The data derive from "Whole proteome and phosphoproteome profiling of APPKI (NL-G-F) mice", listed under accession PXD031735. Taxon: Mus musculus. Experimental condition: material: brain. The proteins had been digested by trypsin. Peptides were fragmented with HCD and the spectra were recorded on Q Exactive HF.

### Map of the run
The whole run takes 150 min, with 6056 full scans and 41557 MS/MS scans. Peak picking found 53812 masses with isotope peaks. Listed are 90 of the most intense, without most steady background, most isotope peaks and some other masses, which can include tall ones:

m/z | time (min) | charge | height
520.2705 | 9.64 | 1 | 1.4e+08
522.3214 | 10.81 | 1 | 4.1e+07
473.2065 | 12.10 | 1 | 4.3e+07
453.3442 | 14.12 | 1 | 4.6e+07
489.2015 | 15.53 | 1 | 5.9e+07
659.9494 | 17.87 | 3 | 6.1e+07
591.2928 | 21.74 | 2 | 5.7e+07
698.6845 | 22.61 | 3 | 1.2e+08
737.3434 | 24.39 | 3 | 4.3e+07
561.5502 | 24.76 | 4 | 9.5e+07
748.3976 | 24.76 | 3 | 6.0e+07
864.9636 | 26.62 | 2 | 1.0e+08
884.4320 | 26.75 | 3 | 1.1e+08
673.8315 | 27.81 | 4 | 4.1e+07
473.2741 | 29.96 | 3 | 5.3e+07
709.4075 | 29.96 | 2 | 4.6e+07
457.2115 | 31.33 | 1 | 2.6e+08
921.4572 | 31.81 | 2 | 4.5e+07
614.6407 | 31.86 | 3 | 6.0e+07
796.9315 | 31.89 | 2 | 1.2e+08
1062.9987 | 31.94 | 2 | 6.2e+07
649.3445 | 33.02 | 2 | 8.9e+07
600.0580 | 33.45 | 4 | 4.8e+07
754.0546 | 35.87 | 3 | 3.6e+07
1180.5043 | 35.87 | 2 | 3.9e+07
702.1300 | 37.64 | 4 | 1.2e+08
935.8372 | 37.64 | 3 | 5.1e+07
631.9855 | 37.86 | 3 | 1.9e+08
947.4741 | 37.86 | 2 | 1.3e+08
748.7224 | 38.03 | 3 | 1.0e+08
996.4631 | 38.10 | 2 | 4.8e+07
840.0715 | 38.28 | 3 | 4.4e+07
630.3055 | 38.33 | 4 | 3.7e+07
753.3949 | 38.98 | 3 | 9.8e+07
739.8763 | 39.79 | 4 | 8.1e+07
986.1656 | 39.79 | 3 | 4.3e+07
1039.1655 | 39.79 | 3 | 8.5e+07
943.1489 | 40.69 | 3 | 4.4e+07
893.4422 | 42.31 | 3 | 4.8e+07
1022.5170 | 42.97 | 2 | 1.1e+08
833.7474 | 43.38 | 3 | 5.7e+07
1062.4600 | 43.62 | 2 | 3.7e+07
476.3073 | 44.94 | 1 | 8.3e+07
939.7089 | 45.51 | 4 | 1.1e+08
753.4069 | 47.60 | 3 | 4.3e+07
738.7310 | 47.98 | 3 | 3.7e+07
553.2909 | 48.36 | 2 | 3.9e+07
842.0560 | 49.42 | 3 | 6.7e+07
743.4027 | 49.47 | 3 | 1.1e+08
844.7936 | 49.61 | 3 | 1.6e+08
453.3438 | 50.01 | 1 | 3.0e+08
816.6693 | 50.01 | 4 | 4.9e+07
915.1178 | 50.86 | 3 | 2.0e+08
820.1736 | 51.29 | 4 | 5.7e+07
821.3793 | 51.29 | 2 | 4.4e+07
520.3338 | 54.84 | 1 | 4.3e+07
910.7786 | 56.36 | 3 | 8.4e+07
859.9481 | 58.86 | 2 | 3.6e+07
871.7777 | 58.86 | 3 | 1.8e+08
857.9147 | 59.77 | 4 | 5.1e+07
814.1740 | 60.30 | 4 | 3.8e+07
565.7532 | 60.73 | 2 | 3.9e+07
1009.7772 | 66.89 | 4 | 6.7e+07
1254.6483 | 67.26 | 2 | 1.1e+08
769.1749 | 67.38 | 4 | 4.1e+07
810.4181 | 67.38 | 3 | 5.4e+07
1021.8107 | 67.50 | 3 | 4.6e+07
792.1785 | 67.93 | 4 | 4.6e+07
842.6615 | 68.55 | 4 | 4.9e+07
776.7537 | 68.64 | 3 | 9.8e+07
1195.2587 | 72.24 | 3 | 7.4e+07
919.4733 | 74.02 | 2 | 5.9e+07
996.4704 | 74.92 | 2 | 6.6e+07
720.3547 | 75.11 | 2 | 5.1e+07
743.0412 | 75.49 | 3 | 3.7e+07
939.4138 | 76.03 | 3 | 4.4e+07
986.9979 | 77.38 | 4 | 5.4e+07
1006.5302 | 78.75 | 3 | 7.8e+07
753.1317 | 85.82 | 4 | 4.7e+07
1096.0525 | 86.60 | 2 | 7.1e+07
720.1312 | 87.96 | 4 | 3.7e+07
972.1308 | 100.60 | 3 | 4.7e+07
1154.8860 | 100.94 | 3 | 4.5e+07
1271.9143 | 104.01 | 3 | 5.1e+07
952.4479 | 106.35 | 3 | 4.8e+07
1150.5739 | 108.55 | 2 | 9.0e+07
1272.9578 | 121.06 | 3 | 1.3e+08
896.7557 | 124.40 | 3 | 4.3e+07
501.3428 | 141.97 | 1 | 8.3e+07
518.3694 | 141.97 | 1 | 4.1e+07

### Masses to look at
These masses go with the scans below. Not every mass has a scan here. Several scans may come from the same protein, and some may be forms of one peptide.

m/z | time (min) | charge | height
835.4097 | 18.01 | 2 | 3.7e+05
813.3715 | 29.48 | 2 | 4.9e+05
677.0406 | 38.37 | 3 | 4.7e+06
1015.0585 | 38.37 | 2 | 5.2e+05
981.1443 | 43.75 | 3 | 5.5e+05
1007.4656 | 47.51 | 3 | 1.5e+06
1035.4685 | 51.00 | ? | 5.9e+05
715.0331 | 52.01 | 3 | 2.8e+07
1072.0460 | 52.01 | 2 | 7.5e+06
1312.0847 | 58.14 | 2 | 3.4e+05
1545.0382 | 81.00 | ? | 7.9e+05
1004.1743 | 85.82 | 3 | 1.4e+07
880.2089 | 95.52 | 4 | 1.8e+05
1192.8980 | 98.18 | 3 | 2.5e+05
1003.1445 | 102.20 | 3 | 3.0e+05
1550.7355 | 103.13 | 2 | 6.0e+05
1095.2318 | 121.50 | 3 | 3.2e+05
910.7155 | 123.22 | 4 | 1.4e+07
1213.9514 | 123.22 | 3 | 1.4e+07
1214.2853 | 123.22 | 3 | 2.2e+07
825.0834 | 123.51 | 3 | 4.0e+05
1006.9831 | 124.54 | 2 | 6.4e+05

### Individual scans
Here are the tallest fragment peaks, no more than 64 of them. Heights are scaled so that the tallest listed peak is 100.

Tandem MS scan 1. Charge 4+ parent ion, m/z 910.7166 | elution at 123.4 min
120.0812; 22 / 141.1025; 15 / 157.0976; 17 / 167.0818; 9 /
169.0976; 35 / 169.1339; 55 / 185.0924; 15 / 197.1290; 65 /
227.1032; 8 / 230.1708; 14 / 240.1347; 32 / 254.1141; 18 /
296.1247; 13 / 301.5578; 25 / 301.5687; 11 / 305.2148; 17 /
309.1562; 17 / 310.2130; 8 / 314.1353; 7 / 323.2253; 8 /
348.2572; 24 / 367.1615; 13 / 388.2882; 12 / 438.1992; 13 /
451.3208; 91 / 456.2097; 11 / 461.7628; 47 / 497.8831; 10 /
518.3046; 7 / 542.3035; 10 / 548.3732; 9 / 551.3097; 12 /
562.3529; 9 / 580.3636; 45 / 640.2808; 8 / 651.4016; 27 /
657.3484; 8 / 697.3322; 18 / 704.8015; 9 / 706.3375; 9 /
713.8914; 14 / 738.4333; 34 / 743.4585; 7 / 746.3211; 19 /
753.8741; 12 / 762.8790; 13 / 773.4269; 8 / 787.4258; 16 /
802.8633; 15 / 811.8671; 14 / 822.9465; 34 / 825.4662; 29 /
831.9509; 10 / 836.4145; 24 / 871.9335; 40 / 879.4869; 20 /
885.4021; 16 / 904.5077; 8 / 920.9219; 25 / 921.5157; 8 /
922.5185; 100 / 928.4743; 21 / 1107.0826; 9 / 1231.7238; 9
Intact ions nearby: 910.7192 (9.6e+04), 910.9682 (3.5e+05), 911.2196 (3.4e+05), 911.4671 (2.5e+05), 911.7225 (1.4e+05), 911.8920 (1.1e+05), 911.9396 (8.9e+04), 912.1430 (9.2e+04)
Peak labels: 922.5185 is y6, 451.3208 is y1, 197.1290 is int. PV, 169.1339 is int. PV-CO, 461.7628 is y6(2+), 580.3636 is y2, 871.9335 is b13-H3PO4(2+), 169.0976 is int. PA, 738.4333 is y4, 240.1347 is int. PAA, 825.4662 is y5, 651.4016 is y3, 920.9219 is b13(2+), 836.4145 is b12-H3PO4(2+), 120.0812 is Imm-F, 928.4743 is b14-H3PO4(2+), 746.3211 is b10-H2O(2+), 157.0976 is int. PS-CO, 305.2148 is cleaved tag, 885.4021 is b12(2+), 185.0924 is int. PS, 802.8633 is b11-H2O(2+), 141.1025 is int. PA-CO, 811.8671 is b11(2+), 296.1247 is int. SEP-H2O, 762.8790 is b11-H3PO4(2+), 456.2097 is int. PAASE, 1231.7238 is y9, 167.0818 is int. PS-H2O, 704.8015 is b9(2+), 562.3529 is y2-H2O, 706.3375 is b10-H3PO4(2+), 640.2808 is b8(2+), 227.1032 is int. EP, 310.2130 is int. PVI, 904.5077 is y6-H2O, 314.1353 is int. SEP, 743.4585 is b4-H3PO4, 518.3046 is y7(2+)
Matches:
1) (tmtpro)-RRGS(ph)GS(ph)VDETLFALPAASEPVIPSSAEK(tmtpro) (confidence 90%)

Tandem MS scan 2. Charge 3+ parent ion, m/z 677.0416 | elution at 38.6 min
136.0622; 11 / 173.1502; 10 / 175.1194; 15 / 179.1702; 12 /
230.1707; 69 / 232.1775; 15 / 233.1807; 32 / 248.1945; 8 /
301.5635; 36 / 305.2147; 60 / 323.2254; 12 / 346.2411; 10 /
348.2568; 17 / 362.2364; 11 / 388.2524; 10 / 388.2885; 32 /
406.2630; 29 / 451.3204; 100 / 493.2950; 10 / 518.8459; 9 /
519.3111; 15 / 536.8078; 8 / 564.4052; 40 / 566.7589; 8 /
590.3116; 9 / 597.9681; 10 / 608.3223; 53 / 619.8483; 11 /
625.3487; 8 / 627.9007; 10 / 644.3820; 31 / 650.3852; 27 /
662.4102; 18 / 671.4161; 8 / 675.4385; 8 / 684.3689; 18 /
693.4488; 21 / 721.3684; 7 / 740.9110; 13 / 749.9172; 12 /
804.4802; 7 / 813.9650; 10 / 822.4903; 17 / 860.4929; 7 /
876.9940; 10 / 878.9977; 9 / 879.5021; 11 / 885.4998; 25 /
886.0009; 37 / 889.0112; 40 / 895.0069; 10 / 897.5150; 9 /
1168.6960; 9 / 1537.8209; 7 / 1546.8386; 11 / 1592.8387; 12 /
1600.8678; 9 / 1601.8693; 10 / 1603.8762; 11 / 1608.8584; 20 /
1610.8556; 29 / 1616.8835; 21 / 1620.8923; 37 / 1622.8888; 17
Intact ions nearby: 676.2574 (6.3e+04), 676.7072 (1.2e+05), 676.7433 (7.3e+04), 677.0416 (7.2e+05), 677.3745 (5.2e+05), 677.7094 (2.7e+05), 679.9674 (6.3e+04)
Peak labels: 451.3204 is y1, 305.2147 is cleaved tag, 608.3223 is b3, 564.4052 is y2, 644.3820 is prec-H3PO4(3+), 406.2630 is b1, 693.4488 is y3, 684.3689 is b7-H3PO4(2+), 662.4102 is y6-H3PO4(2+), 822.4903 is y4, 740.9110 is b8-H3PO4(2+), 619.8483 is b6-H3PO4(2+), 493.2950 is b2, 627.9007 is y5(2+), 590.3116 is b3-H2O, 675.4385 is y3-H2O, 804.4802 is y4-H2O
Matches:
1) (tmtpro)-TSDS(ph)K(tmtpro)EEIK(tmtpro) (confidence 99%)

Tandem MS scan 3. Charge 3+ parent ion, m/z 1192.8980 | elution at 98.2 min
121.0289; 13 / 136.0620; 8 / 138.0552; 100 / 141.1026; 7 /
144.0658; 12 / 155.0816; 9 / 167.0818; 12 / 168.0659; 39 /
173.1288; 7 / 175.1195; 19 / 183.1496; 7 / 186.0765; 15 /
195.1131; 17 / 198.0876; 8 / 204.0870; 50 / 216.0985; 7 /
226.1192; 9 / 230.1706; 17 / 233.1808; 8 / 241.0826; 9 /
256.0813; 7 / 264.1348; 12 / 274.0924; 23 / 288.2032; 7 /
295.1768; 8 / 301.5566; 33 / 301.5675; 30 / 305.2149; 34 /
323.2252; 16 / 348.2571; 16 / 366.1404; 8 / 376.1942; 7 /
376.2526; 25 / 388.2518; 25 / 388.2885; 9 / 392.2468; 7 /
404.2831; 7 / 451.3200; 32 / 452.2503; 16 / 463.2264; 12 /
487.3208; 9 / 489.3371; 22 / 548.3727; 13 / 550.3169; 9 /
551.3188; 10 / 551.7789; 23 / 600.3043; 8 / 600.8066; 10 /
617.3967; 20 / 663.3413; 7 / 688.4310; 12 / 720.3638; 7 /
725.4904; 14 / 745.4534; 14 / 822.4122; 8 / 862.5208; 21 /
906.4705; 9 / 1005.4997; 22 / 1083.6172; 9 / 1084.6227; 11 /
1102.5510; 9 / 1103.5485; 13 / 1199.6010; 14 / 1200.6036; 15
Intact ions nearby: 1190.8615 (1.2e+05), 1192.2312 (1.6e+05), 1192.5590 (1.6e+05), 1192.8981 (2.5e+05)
Peak labels: 305.2149 is cleaved tag, 376.2526 is b1, 551.7789 is y11(2+), 489.3371 is b2, 1005.4997 is y10, 617.3967 is b3, 175.1195 is y1, 348.2571 is a1, 1200.6036 is y12 M+1, 1199.6010 is y12, 745.4534 is b5, 1103.5485 is b8-H3PO4, 463.2264 is y4, 688.4310 is b4, 600.8066 is y12(2+) M+1, 1102.5510 is y11, 906.4705 is b6, 600.3043 is y12(2+), 376.1942 is y3, 663.3413 is y6, 720.3638 is y7
Matches:
1) [+304.2071]-AIQAGC[+58.0055]S[+79.9663]QEEDSVSLQSLSPPPSTGSLSNSR via the M+2 peak (confidence 35%)
2) [+304.2071]-AIQAGC[+58.0055]SQEEDSVSLQSLS[+79.9663]PPPSTGSLSNSR via the M+2 peak (confidence 35%)
3) [+304.2071]-AIQAGC[+58.0055]SQEEDS[+79.9663]VSLQSLSPPPSTGSLSNSR via the M+2 peak (confidence 5%)
4) [+304.2071]-AIQAGC[+58.0055]SQEEDSVSLQS[+79.9663]LSPPPSTGSLSNSR via the M+2 peak (confidence 5%)
Positional isomers that this scan does not fully resolve.

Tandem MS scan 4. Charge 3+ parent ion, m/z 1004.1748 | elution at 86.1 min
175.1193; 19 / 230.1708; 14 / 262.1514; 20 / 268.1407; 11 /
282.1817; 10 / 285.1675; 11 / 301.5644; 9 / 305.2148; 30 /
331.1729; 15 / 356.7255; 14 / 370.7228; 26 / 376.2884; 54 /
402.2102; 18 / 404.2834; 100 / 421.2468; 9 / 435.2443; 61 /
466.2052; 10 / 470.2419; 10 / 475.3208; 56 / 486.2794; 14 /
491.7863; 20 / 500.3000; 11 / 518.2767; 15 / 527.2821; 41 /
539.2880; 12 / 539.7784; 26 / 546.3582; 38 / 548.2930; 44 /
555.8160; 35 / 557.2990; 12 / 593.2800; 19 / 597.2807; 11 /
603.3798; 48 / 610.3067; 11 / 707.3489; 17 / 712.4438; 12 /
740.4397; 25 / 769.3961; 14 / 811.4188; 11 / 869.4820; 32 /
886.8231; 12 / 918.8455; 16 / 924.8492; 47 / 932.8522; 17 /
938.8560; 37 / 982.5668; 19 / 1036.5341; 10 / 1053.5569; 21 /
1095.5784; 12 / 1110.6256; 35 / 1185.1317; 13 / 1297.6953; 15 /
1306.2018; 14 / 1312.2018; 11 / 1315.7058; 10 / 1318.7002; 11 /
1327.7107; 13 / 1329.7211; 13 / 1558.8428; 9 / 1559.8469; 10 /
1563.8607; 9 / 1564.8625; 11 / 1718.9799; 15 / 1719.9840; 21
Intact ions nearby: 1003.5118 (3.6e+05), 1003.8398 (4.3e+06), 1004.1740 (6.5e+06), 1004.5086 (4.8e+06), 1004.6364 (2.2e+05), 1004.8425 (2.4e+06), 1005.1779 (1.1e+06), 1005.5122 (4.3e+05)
Peak labels: 404.2834 is b1, 435.2443 is b6(2+), 475.3208 is b2, 376.2884 is a1, 603.3798 is b4, 546.3582 is b3, 1110.6256 is b8, 555.8160 is b8(2+), 869.4820 is b6, 305.2148 is cleaved tag, 370.7228 is b5(2+), 740.4397 is b5, 1719.9840 is b14 M+1, 262.1514 is y2, 491.7863 is b7(2+), 982.5668 is b7, 175.1193 is y1, 402.2102 is y4-H3PO4, 1718.9799 is b14, 331.1729 is y3-H3PO4, 712.4438 is a5, 597.2807 is y10-H3PO4(2+), 285.1675 is int. QR, 282.1817 is int. PLA
Matches:
1) (tmtpro)-VAAGHELQPLAIVDQRPS(ph)SRAS(ph)SR via the M+1 peak (confidence 50%)
2) (tmtpro)-VAAGHELQPLAIVDQRPSS(ph)RAS(ph)SR via the M+1 peak (confidence 40%)
Positional isomers that this scan does not fully resolve.

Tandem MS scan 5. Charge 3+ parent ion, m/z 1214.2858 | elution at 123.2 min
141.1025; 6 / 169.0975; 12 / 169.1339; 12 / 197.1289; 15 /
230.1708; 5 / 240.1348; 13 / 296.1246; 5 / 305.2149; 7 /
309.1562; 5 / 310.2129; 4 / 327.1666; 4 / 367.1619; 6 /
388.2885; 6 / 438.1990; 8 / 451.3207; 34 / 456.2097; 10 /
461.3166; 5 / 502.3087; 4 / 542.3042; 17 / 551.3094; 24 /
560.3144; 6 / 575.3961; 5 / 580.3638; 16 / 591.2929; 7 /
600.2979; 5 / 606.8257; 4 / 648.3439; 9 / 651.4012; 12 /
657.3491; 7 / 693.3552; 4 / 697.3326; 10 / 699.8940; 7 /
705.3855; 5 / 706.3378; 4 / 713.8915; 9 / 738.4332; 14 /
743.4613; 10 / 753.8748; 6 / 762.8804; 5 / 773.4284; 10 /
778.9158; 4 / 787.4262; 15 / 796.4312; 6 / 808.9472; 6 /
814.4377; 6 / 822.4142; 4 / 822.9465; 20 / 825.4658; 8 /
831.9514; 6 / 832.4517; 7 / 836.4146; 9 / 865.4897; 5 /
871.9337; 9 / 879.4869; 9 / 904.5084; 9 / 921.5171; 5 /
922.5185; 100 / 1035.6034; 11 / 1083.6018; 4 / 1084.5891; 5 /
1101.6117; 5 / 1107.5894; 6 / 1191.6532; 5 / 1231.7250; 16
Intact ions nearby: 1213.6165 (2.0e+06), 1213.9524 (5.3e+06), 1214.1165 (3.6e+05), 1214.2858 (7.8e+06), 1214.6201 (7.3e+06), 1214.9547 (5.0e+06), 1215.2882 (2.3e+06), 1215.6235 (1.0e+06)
Peak labels: 922.5185 is y6, 451.3207 is y1, 551.3094 is b8-H3PO4(2+), 1231.7250 is y9, 580.3638 is y2, 197.1289 is int. PV, 738.4332 is y4, 240.1348 is int. PAA, 169.0975 is int. PA, 169.1339 is int. PV-CO, 651.4012 is y3, 1035.6034 is y7, 456.2097 is int. PAASE, 743.4613 is b4-H3PO4, 871.9337 is b13-H3PO4(2+), 836.4146 is b12-H3PO4(2+), 904.5084 is y6-H2O, 825.4658 is y5, 591.2929 is b8-H2O(2+), 305.2149 is cleaved tag, 141.1025 is int. PA-CO, 762.8804 is b11-H3PO4(2+), 600.2979 is b8(2+), 1101.6117 is b8-H3PO4, 461.3166 is b1, 706.3378 is b10-H3PO4(2+), 327.1666 is int. PAAS, 310.2129 is int. PVI
Matches:
1) (tmtpro)-RRGS(ph)GSVDET(ph)LFALPAASEPVIPSSAEK(tmtpro) via the M+1 peak (confidence 60%)
2) (tmtpro)-RRGSGS(ph)VDET(ph)LFALPAASEPVIPSSAEK(tmtpro) via the M+1 peak (confidence 35%)
Positional isomers that this scan does not fully resolve.

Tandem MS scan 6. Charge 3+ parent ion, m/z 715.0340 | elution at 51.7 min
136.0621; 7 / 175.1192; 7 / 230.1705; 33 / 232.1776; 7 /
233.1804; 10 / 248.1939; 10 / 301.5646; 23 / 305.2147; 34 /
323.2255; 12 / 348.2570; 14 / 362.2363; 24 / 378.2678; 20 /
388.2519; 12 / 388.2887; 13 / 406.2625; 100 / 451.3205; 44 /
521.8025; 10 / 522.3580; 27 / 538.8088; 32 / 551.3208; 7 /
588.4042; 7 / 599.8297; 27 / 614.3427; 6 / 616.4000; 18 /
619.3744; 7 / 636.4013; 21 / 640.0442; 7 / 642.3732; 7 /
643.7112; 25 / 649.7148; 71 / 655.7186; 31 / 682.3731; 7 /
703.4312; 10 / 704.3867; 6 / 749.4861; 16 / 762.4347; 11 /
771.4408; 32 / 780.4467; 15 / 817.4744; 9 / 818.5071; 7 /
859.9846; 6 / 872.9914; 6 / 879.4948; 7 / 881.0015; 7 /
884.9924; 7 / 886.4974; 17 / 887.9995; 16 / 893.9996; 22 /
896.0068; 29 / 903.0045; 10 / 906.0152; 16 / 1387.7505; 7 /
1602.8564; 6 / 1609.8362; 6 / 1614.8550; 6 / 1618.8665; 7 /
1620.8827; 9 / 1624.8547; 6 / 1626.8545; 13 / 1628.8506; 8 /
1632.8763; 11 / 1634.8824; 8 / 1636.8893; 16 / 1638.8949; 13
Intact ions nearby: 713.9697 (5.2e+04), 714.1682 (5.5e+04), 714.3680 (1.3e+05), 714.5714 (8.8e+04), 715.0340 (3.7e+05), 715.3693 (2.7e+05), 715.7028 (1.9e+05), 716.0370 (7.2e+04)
Peak labels: 406.2625 is b1, 451.3205 is y1, 305.2147 is cleaved tag, 522.3580 is y2, 636.4013 is y3, 378.2678 is a1, 616.4000 is b3, 886.4974 is b6-H3PO4, 749.4861 is y4, 703.4312 is b4, 521.8025 is b7-H3PO4(2+), 817.4744 is b5, 818.5071 is y5-H3PO4, 588.4042 is a3, 682.3731 is prec-H3PO4(3+), 619.3744 is y3-NH3
Matches:
1) (tmtpro)-TPLSNS(ph)RSS(ph)LNAK(tmtpro) (confidence 70%)
2) (tmtpro)-TPLSNS(ph)RS(ph)SLNAK(tmtpro) (confidence 20%)
3) (tmtpro)-TPLSNSRS(ph)S(ph)LNAK(tmtpro) (confidence 5%)
Positional isomers that this scan does not fully resolve.

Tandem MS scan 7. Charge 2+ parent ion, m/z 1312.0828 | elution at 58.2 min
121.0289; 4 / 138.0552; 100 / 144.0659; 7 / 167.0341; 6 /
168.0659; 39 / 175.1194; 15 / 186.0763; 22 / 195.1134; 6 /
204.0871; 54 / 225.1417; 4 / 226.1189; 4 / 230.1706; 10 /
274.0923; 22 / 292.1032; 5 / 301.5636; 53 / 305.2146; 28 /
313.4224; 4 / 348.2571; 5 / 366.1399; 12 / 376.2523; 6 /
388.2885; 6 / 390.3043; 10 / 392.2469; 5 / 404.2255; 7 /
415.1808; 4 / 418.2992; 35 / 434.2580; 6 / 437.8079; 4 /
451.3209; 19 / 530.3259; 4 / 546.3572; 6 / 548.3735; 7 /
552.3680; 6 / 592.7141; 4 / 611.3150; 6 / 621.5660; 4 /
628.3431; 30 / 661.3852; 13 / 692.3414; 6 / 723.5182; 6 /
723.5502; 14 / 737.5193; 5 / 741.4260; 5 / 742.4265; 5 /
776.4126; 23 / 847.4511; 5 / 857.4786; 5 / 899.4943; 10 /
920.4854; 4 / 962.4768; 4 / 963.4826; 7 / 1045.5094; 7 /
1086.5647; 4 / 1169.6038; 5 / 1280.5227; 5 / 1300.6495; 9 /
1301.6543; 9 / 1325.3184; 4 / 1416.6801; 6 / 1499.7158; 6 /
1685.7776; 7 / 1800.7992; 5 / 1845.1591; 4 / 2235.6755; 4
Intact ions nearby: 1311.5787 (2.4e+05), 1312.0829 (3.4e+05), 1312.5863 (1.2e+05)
Peak labels: 418.2992 is b1, 628.3431 is y6-CH4SO, 305.2146 is cleaved tag, 776.4126 is b4, 175.1194 is y1, 661.3852 is b3, 899.4943 is y9-CH4SO, 390.3043 is a1, 1301.6543 is y13-CH4SO M+1, 1300.6495 is y13-CH4SO, 963.4826 is b6 M+1, 1045.5094 is b7-H3PO4, 546.3572 is b2, 692.3414 is y6, 847.4511 is b5, 742.4265 is y7-CH4SO M+1, 741.4260 is y7-CH4SO, 962.4768 is b6
Matches:
1) (tmtpro)-LQDDADT(ph)DNTGESALPTM(ox)TAR via the M+1 peak (confidence 85%)
2) (tmtpro)-LQDDADTDNT(ph)GESALPTM(ox)TAR via the M+1 peak (confidence 5%)
Positional isomers that this scan does not fully resolve.

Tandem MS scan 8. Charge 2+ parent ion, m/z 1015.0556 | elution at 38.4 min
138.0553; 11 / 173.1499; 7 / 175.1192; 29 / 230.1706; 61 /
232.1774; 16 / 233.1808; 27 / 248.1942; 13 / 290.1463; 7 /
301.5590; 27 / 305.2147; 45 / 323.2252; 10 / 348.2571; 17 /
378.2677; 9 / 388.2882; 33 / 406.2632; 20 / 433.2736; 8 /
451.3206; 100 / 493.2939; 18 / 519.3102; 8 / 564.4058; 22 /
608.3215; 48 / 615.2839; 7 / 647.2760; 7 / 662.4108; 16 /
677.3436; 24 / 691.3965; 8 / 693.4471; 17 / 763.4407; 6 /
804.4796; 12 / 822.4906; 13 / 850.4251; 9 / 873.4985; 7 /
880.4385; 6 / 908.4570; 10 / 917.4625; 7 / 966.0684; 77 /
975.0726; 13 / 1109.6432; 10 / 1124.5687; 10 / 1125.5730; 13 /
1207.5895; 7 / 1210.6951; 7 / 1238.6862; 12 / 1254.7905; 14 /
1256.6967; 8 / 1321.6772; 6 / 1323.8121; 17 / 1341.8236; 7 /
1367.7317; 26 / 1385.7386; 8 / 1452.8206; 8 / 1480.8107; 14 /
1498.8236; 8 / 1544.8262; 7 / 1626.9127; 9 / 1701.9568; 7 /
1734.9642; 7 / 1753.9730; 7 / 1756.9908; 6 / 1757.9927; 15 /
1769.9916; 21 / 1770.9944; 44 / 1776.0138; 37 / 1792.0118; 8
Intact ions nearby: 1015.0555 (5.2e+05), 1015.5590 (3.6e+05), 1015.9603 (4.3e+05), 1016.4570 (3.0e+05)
The same neutral mass as scan 2, at another charge and at about the same time. Shared peaks include that scan's b1, b2, b3, y1, y2, y3 and y4.
Peak labels: 451.3206 is y1, 966.0684 is prec-H3PO4(2+), 608.3215 is b3, 305.2147 is cleaved tag, 1367.7317 is b7-H3PO4, 677.3436 is b4-H3PO4, 564.4058 is y2, 406.2632 is b1, 493.2939 is b2, 693.4471 is y3, 1323.8121 is y6-H3PO4, 662.4108 is y6-H3PO4(2+), 1254.7905 is y5, 1480.8107 is b8-H3PO4, 822.4906 is y4, 1238.6862 is b6-H3PO4, 804.4796 is y4-H2O, 1109.6432 is b5-H3PO4, 378.2677 is a1, 691.3965 is int. K(tmtpro)EE, 763.4407 is y8-H3PO4(2+)
Matches:
1) (tmtpro)-TSDS(ph)K(tmtpro)EEIK(tmtpro) (confidence 99%)

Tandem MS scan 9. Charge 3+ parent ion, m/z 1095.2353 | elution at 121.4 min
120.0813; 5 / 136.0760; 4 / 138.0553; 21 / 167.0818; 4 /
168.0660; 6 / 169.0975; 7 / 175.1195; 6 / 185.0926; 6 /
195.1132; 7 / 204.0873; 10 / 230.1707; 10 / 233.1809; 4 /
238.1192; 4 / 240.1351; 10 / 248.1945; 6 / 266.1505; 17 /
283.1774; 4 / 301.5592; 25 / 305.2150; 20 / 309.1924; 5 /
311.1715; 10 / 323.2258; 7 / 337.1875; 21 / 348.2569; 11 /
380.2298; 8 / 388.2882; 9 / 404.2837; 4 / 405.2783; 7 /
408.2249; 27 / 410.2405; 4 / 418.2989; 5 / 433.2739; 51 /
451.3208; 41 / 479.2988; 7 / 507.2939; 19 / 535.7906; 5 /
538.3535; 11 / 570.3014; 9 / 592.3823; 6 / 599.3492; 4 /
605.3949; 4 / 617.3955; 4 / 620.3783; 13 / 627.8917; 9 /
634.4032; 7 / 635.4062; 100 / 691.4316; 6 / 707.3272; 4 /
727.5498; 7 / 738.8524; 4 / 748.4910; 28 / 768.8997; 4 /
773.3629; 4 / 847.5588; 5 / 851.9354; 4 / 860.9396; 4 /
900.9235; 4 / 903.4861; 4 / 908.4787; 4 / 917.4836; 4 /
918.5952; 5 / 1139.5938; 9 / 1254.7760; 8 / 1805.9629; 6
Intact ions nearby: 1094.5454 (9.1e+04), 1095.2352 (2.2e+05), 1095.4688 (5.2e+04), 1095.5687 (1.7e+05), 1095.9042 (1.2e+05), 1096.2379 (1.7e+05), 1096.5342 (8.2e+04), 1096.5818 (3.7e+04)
Peak labels: 635.4062 is y3, 433.2739 is b1, 451.3208 is y1, 748.4910 is y4, 408.2249 is int. PPAAA, 337.1875 is int. PPAA, 305.2150 is cleaved tag, 507.2939 is int. PPAAAV, 266.1505 is int. PPA, 538.3535 is y2, 311.1715 is int. PAAA, 240.1351 is int. PAA, 627.8917 is y10(2+), 1254.7760 is y10, 169.0975 is int. PA, 195.1132 is int. PP, 405.2783 is a1, 185.0926 is int. PS, 535.7906 is b6-H3PO4(2+), 847.5588 is y5, 918.5952 is y6, 410.2405 is int. PAAAV, 599.3492 is b3-H3PO4, 738.8524 is b10-H3PO4(2+), 167.0818 is int. PS-H2O, 617.3955 is y3-H2O
Matches:
1) (tmtpro)-QPS(ph)WERS(ph)PAASAPSLPPAAAVLPSK(tmtpro) (confidence 85%)

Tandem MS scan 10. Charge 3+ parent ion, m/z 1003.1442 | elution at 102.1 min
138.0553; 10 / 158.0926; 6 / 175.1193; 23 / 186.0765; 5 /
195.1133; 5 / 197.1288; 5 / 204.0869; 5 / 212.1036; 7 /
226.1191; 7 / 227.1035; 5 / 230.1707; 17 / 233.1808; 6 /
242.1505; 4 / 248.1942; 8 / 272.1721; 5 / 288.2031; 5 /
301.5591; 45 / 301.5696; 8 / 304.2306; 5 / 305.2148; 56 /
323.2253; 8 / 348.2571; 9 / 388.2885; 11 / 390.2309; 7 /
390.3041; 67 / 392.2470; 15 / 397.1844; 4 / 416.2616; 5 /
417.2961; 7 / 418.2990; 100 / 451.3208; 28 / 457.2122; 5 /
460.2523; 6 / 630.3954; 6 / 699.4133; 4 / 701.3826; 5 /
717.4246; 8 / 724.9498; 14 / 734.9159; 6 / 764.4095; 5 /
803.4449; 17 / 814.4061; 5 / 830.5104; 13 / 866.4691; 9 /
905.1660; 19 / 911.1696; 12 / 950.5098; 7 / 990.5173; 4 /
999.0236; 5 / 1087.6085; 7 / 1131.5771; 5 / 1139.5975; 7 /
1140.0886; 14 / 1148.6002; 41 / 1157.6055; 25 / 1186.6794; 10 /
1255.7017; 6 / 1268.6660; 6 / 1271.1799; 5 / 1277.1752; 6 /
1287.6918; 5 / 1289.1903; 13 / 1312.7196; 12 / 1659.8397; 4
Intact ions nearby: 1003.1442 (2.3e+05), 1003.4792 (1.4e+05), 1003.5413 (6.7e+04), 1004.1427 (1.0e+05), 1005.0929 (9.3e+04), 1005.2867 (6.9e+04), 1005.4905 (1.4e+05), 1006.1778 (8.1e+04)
Peak labels: 418.2990 is b1, 390.3041 is a1, 305.2148 is cleaved tag, 175.1193 is y1, 803.4449 is y14-H3PO4(2+), 830.5104 is y7, 1312.7196 is y12-H3PO4, 1186.6794 is y10, 717.4246 is y6, 1087.6085 is y9, 1255.7017 is y11-H3PO4, 158.0926 is y1-NH3, 734.9159 is y13-H3PO4(2+), 630.3954 is y5, 416.2616 is y3, 288.2031 is y2, 397.1844 is int. PNAN, 699.4133 is y6-H2O
Matches:
1) (tmtpro)-IPNANVS(ph)GS(ph)HRGS(ph)VQELSTIQIR (confidence 70%)

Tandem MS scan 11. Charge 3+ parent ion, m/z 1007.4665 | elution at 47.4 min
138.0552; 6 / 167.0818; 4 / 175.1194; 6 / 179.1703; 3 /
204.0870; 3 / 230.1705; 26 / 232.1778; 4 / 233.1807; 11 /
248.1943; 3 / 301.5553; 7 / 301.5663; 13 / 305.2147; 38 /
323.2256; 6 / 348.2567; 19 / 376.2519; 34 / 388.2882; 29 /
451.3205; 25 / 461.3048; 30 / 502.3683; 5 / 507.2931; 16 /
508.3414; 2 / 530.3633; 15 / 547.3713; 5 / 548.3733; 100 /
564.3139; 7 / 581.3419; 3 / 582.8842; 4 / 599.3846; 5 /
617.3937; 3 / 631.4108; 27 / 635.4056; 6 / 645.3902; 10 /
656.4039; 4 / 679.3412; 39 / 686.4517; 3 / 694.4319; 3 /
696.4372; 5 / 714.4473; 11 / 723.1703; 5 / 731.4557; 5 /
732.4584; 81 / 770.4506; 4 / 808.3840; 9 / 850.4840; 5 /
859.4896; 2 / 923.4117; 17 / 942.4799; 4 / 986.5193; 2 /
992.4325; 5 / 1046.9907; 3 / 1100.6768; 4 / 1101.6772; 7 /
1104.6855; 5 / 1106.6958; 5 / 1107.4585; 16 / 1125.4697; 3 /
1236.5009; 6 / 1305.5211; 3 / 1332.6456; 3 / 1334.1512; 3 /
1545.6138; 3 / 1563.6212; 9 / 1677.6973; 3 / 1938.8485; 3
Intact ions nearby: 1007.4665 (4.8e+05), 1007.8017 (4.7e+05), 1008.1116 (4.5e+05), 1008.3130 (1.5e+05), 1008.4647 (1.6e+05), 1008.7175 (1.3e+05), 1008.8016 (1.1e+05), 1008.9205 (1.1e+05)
Peak labels: 548.3733 is y2, 732.4584 is y4, 679.3412 is b4, 305.2147 is cleaved tag, 376.2519 is b1, 631.4108 is y6(2+), 451.3205 is y1, 348.2567 is a1, 923.4117 is b6, 507.2931 is b2, 1107.4585 is b8-H3PO4, 530.3633 is y2-H2O, 714.4473 is y4-H2O, 808.3840 is b5, 564.3139 is b3, 1236.5009 is b9-H3PO4, 635.4056 is y3, 992.4325 is b7-H3PO4, 582.8842 is y5(2+), 617.3937 is y3-H2O, 694.4319 is y8-H3PO4(2+), 859.4896 is y12-H3PO4(2+)
Matches:
1) (tmtpro)-AMGDEDS(ph)DESGGGS(ph)PK(tmtpro)PSPK(tmtpro) (confidence 85%)
2) (tmtpro)-AMGDEDSDES(ph)GGGS(ph)PK(tmtpro)PSPK(tmtpro) (confidence 5%)
Positional isomers that this scan does not fully resolve.

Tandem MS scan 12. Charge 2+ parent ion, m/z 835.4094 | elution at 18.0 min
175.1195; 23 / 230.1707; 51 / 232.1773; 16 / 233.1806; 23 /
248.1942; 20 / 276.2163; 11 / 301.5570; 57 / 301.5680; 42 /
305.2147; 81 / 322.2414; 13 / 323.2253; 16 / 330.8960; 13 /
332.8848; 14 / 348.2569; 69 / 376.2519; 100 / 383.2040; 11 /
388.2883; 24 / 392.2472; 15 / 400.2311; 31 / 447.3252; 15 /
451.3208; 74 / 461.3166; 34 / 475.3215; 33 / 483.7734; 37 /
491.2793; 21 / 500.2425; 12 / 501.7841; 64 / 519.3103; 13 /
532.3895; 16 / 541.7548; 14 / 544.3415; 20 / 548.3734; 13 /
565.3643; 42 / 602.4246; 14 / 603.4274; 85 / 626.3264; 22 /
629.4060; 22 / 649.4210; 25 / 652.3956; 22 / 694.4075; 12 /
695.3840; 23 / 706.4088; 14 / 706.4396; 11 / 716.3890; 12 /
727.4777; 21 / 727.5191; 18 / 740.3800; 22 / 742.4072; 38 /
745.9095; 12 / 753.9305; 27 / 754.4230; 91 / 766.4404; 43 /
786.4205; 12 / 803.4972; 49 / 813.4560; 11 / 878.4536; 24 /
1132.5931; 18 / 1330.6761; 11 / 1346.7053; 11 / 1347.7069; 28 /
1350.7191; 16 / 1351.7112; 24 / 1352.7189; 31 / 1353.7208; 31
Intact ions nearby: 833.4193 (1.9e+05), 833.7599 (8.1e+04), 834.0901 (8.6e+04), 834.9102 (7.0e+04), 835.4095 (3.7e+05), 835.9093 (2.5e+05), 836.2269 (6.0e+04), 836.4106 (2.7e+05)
Peak labels: 376.2519 is b1, 305.2147 is cleaved tag, 451.3208 is y1, 348.2569 is a1, 766.4404 is y4, 565.3643 is y2, 475.3215 is b2, 652.3956 is y3, 544.3415 is b3-H3PO4, 447.3252 is a2, 786.4205 is prec-H3PO4(2+)
Matches:
1) (tmtpro)-AVS(ph)M(ox)DNSNK(tmtpro) (confidence 99%)

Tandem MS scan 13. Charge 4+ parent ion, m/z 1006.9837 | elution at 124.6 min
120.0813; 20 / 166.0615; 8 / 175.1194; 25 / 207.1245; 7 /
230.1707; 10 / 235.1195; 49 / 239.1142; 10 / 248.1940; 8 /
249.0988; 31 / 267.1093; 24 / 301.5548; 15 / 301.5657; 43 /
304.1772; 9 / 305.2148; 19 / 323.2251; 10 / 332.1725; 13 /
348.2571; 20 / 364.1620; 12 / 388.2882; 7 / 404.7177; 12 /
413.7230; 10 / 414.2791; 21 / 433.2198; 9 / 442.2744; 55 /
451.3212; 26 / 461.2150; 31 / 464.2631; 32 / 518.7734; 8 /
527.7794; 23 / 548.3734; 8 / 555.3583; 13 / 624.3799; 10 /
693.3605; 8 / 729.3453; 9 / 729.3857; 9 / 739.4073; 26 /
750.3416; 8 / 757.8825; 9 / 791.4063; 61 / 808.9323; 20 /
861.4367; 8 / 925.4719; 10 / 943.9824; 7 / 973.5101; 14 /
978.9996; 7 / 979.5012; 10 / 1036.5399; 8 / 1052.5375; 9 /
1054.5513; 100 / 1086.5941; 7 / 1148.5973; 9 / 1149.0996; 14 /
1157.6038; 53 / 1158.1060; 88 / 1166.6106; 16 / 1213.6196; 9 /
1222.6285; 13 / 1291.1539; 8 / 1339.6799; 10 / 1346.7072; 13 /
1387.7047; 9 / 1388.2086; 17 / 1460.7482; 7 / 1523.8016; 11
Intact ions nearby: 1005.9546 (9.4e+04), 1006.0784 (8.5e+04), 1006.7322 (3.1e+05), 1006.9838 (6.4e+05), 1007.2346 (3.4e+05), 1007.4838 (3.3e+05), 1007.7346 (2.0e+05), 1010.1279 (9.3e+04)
Peak labels: 1054.5513 is b7-H3PO4, 1158.1060 is y21-H3PO4(2+) M+1, 791.4063 is y7, 442.2744 is b1, 1157.6038 is y21-H3PO4(2+), 235.1195 is int. PH, 464.2631 is y4, 461.2150 is int. PPHE, 249.0988 is int. HE-H2O, 739.4073 is b4-H3PO4, 175.1194 is y1, 267.1093 is int. HE, 527.7794 is b7-H3PO4(2+), 414.2791 is a1, 808.9323 is y14-H3PO4(2+), 120.0813 is Imm-F, 305.2148 is cleaved tag, 1388.2086 is y25-H3PO4(2+) M+1, 973.5101 is y9-H3PO4, 332.1725 is int. PPH, 1346.7072 is y12-H3PO4, 555.3583 is b2, 364.1620 is int. PHE, 624.3799 is b3-H3PO4, 413.7230 is b5-H3PO4(2+), 239.1142 is int. HE-CO, 979.5012 is y18-H3PO4(2+) M+1, 757.8825 is b11-H3PO4(2+), 1052.5375 is y19-H3PO4(2+), 1387.7047 is y25-H3PO4(2+), 693.3605 is b10-H3PO4(2+), 1460.7482 is y13-H3PO4, 978.9996 is y18-H3PO4(2+), 1086.5941 is y10-H3PO4, 207.1245 is int. PH-CO
Matches:
1) (tmtpro)-HLS(ph)DSLDPPHEPLFAGPDRNPYLLS(ph)PTEAFAR via the M+1 peak (confidence 65%)
2) (tmtpro)-HLSDS(ph)LDPPHEPLFAGPDRNPYLLS(ph)PTEAFAR via the M+1 peak (confidence 30%)
Positional isomers that this scan does not fully resolve.

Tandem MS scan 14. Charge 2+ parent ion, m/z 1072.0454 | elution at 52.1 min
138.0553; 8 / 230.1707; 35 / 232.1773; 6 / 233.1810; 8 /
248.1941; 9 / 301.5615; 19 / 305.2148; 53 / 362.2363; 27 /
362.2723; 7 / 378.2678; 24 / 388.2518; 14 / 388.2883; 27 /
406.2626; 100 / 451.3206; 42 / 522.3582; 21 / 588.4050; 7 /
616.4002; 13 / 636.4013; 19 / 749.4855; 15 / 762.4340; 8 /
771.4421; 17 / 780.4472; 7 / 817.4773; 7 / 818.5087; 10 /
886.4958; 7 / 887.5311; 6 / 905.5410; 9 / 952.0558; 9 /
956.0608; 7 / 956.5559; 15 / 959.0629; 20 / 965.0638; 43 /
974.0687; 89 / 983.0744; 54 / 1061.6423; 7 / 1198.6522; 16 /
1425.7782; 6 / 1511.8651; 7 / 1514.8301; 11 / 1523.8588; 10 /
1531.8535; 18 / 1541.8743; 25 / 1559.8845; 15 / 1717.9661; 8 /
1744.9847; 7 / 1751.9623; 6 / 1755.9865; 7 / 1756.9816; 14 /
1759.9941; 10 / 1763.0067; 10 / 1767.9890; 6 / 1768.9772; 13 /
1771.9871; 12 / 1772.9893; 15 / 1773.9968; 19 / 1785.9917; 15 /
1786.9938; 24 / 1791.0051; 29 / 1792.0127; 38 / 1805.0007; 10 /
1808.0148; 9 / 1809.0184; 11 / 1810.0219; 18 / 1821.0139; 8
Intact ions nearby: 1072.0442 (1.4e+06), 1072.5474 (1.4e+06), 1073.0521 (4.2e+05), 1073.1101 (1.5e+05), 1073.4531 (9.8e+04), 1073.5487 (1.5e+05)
Peak labels: 406.2626 is b1, 305.2148 is cleaved tag, 451.3206 is y1, 378.2678 is a1, 522.3582 is y2, 636.4013 is y3, 749.4855 is y4, 616.4002 is b3, 818.5087 is y5-H3PO4, 905.5410 is y6-H3PO4, 1061.6423 is y7-H3PO4, 886.4958 is b6-H3PO4, 588.4050 is a3, 817.4773 is b5
Matches:
1) (tmtpro)-TPLSNS(ph)RSS(ph)LNAK(tmtpro) (confidence 65%)
2) (tmtpro)-TPLSNS(ph)RS(ph)SLNAK(tmtpro) (confidence 15%)
3) (tmtpro)-TPLS(ph)NSRSS(ph)LNAK(tmtpro) (confidence 5%)
Positional isomers that this scan does not fully resolve.

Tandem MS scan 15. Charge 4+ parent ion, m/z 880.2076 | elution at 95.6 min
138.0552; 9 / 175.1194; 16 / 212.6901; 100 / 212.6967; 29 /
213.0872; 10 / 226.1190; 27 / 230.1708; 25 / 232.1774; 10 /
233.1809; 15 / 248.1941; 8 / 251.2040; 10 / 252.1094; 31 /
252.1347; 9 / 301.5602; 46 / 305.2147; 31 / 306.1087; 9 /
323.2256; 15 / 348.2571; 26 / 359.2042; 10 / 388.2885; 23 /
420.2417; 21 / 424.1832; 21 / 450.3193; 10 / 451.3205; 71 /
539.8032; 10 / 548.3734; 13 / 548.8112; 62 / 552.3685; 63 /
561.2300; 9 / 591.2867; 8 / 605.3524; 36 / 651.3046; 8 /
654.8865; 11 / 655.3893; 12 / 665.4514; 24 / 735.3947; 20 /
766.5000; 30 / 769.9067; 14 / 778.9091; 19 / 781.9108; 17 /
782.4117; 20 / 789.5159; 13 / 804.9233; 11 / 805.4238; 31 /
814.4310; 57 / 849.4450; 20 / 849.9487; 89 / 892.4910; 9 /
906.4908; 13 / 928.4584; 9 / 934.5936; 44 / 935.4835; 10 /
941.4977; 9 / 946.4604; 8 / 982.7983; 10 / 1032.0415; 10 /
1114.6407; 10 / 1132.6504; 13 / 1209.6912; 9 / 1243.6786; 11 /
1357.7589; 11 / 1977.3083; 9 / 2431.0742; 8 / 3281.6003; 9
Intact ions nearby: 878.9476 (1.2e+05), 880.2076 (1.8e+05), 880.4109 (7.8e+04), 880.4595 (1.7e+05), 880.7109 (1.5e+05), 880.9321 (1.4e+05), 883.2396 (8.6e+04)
Peak labels: 849.9487 is b10(2+), 451.3205 is y1, 552.3685 is y2, 548.8112 is b4(2+), 814.4310 is b9(2+), 934.5936 is y6, 605.3524 is b5(2+), 252.1094 is int. HN, 805.4238 is b9-H2O(2+), 305.2147 is cleaved tag, 766.5000 is y4, 226.1190 is int. PQ, 665.4514 is y3, 420.2417 is b1, 735.3947 is b7(2+), 778.9091 is b8(2+), 769.9067 is b8-H2O(2+), 906.4908 is b11(2+), 1132.6504 is y8-H3PO4, 655.3893 is b6(2+) M+1, 654.8865 is b6(2+), 1357.7589 is y10-H3PO4, 1032.0415 is b13(2+), 539.8032 is b4-H2O(2+), 1209.6912 is b5
Matches:
1) [+304.2071]-DK[+304.2071]EDLVC[+58.0055]SAALHNPQES[+79.9663]PATLTK[+304.2071] (confidence 90%)

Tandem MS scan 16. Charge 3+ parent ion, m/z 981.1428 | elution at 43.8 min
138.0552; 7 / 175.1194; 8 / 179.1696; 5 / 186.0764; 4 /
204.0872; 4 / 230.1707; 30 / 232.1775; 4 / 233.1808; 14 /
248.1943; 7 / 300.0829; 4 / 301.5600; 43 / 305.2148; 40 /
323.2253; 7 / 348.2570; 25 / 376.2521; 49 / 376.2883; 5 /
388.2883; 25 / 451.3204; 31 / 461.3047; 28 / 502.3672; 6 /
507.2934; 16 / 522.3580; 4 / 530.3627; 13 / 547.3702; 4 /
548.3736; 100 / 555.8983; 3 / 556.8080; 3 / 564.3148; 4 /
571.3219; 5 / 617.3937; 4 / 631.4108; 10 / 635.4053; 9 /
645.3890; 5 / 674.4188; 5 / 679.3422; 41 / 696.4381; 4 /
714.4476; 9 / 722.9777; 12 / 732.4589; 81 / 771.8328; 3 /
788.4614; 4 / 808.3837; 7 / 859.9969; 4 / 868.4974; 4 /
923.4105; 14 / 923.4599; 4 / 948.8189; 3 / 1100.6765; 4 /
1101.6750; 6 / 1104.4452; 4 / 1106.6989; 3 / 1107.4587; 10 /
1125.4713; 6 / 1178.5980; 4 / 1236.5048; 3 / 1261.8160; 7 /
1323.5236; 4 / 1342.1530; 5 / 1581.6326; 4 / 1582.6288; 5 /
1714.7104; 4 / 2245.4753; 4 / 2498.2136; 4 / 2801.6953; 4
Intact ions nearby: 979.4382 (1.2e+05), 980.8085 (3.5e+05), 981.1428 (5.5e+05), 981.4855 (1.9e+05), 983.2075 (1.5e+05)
Peak labels: 548.3736 is y2, 732.4589 is y4, 376.2521 is b1, 679.3422 is b4, 305.2148 is cleaved tag, 451.3204 is y1, 348.2570 is a1, 507.2934 is b2, 923.4105 is b6, 530.3627 is y2-H2O, 1107.4587 is b8-H2O, 631.4108 is y6(2+), 635.4053 is y3, 714.4476 is y4-H2O, 1261.8160 is y6, 808.3837 is b5, 1125.4713 is b8, 1582.6288 is b14-H3PO4 M+1, 1581.6326 is b14-H3PO4, 564.3148 is b3, 1323.5236 is b10-H2O, 617.3937 is y3-H2O, 1236.5048 is b9-H2O
Matches:
1) (tmtpro)-AMGDEDSDESGGGS(ph)PK(tmtpro)PSPK(tmtpro) via the M+1 peak (confidence 45%)
2) (tmtpro)-AMGDEDS(ph)DESGGGSPK(tmtpro)PSPK(tmtpro) via the M+1 peak (confidence 35%)
3) (tmtpro)-AMGDEDSDES(ph)GGGSPK(tmtpro)PSPK(tmtpro) via the M+1 peak (confidence 15%)
Positional isomers that this scan does not fully resolve.

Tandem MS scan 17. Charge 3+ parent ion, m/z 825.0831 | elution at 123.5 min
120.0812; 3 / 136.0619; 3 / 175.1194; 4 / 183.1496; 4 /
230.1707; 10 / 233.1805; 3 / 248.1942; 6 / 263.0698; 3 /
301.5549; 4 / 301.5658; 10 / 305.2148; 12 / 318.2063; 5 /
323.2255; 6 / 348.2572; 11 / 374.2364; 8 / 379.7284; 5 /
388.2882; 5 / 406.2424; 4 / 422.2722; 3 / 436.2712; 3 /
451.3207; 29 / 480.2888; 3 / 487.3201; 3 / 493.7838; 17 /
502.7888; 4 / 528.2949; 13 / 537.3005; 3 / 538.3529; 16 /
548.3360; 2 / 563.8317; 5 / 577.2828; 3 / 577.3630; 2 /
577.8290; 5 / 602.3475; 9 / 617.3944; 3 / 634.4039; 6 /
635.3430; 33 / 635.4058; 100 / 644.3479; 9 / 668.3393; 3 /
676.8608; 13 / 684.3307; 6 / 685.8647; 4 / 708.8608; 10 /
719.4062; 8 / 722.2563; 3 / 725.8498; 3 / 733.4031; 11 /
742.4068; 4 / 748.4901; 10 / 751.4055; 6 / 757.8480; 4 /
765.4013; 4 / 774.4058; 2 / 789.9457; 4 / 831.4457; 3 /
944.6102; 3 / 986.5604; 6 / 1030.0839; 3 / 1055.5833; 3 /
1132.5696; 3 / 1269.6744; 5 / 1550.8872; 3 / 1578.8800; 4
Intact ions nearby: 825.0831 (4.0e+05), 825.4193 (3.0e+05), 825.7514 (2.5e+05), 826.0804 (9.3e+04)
Peak labels: 635.4058 is y3, 451.3207 is y1, 493.7838 is b6-H3PO4(2+), 538.3529 is y2, 305.2148 is cleaved tag, 748.4901 is y4, 602.3475 is b3-H3PO4, 684.3307 is b9-H3PO4(2+), 986.5604 is b6-H3PO4, 379.7284 is b4-H3PO4(2+), 318.2063 is y3(2+), 757.8480 is b10-H3PO4(2+), 617.3944 is y3-H2O, 263.0698 is int. DM(ox), 944.6102 is y6-CH4SO, 487.3201 is b2-H3PO4, 436.2712 is b5-H3PO4(2+), 577.2828 is b7-H3PO4(2+)
Matches:
1) (tmtpro)-S(ph)LDRLDS(ph)VDM(ox)LLPSK(tmtpro) (confidence 99%)

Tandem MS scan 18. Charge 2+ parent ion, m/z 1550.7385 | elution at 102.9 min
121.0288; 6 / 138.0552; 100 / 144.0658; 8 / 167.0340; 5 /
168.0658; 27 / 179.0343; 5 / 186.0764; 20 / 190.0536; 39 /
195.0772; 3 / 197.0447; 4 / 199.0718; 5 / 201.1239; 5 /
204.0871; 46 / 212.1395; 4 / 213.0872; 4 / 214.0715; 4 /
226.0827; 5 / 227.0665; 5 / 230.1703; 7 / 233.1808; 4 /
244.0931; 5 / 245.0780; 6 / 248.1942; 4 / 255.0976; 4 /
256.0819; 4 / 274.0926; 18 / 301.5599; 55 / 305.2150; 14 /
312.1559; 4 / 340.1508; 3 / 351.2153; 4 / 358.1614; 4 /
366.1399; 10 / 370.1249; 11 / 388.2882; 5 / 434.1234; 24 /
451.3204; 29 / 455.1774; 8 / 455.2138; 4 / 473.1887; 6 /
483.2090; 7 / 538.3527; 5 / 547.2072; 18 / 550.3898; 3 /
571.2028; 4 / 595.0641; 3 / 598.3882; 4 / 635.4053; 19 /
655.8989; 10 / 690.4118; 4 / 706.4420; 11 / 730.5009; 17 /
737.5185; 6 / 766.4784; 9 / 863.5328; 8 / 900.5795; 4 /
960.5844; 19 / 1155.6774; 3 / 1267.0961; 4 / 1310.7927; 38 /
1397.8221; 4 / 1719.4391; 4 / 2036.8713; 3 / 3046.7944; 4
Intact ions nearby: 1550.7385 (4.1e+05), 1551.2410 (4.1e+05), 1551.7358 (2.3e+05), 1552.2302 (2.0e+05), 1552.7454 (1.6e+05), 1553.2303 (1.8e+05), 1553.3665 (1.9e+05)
Peak labels: 190.0536 is b1, 1310.7927 is y9, 451.3204 is y1, 434.1234 is b3, 960.5844 is y6, 547.2072 is b4, 305.2150 is cleaved tag, 370.1249 is b3-CH4SO, 766.4784 is y4, 863.5328 is y5, 483.2090 is b4-CH4SO, 473.1887 is int. EDID, 598.3882 is y2, 358.1614 is int. EDI, 255.0976 is b2-CH4SO, 351.2153 is int. PPR, 340.1508 is int. EDI-H2O
Matches:
1) (ac)-M(ox)EDIDQSSLVSSSADS(ph)PPRPPPAFK(tmtpro) (confidence 40%)
2) (ac)-M(ox)EDIDQSSLVSSS(ph)ADSPPRPPPAFK(tmtpro) (confidence 15%)
3) (ac)-M(ox)EDIDQSSLVSS(ph)SADSPPRPPPAFK(tmtpro) (confidence 10%)
4) (ac)-M(ox)EDIDQSSLVS(ph)SSADSPPRPPPAFK(tmtpro) (confidence 10%)
Positional isomers that this scan does not fully resolve.

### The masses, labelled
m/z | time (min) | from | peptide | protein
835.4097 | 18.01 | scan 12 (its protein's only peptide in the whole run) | (tmtpro)-AVS(ph)M(ox)DNSNK(tmtpro) | Foxo3 (rests on one peptide)
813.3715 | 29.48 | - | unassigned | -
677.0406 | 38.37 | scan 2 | (tmtpro)-TSDS(ph)K(tmtpro)EEIK(tmtpro) | Rtn4
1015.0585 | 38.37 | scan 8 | (tmtpro)-TSDS(ph)K(tmtpro)EEIK(tmtpro) | Rtn4
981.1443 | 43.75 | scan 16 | (tmtpro)-AMGDEDSDESGGGS(ph)PK(tmtpro)PSPK(tmtpro) via the M+1 peak (site uncertain) | Dlgap4
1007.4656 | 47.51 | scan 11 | (tmtpro)-AMGDEDS(ph)DESGGGS(ph)PK(tmtpro)PSPK(tmtpro) (site uncertain) | Dlgap4
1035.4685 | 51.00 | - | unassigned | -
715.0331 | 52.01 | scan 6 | (tmtpro)-TPLSNS(ph)RSS(ph)LNAK(tmtpro) (site uncertain) | Kcnd2
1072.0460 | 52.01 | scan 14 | (tmtpro)-TPLSNS(ph)RSS(ph)LNAK(tmtpro) (site uncertain) | Kcnd2
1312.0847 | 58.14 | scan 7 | (tmtpro)-LQDDADT(ph)DNTGESALPTM(ox)TAR via the M+1 peak (site uncertain) | Kcnd2
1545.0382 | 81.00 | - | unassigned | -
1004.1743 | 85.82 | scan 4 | (tmtpro)-VAAGHELQPLAIVDQRPS(ph)SRAS(ph)SR via the M+1 peak (site uncertain) | Gja1
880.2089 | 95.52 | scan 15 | [+304.2071]-DK[+304.2071]EDLVC[+58.0055]SAALHNPQES[+79.9663]PATLTK[+304.2071] | Rtn4
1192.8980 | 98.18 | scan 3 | [+304.2071]-AIQAGC[+58.0055]S[+79.9663]QEEDSVSLQSLSPPPSTGSLSNSR via the M+2 peak (site uncertain) | Dlgap4
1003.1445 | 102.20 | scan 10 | (tmtpro)-IPNANVS(ph)GS(ph)HRGS(ph)VQELSTIQIR (uncertain) | Kcnd2, if the peptide is right
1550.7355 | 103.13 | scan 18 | (ac)-M(ox)EDIDQSSLVSSSADS(ph)PPRPPPAFK(tmtpro) (only a guess) | Rtn4, if the peptide is right
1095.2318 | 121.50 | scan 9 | (tmtpro)-QPS(ph)WERS(ph)PAASAPSLPPAAAVLPSK(tmtpro) | Rtn4
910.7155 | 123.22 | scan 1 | (tmtpro)-RRGS(ph)GS(ph)VDETLFALPAASEPVIPSSAEK(tmtpro) | Rtn4
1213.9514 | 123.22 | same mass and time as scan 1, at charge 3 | (tmtpro)-RRGS(ph)GS(ph)VDETLFALPAASEPVIPSSAEK(tmtpro) | Rtn4
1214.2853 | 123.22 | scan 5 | (tmtpro)-RRGS(ph)GSVDET(ph)LFALPAASEPVIPSSAEK(tmtpro) via the M+1 peak (site uncertain) | Rtn4
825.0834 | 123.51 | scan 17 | (tmtpro)-S(ph)LDRLDS(ph)VDM(ox)LLPSK(tmtpro) | Dlgap4
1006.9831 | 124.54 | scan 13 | (tmtpro)-HLS(ph)DSLDPPHEPLFAGPDRNPYLLS(ph)PTEAFAR via the M+1 peak (site uncertain) | Dlgap4

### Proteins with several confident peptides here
- Scans 1, 2, 5, 8, 9 and 15: 4 peptides of Reticulon-4 (Rtn4, Q99P72). These scans cover residues 103-127, 162-189, 313-335 and 648-656 of its 1162 residues. Scan 18 may belong here too.
- Scans 3, 11, 13, 16 and 17: 4 peptides of Disks large-associated protein 4 (Dlgap4, B1AZP2). These scans cover residues 11-42, 371-390, 415-429 and 516-546 of its 992 residues.
- Scans 6, 7 and 14: 2 peptides of A-type voltage-gated potassium channel KCND2 (Kcnd2, Q9Z0V2). These scans cover residues 148-168 and 567-579 of its 630 residues. Scan 10 may belong here too.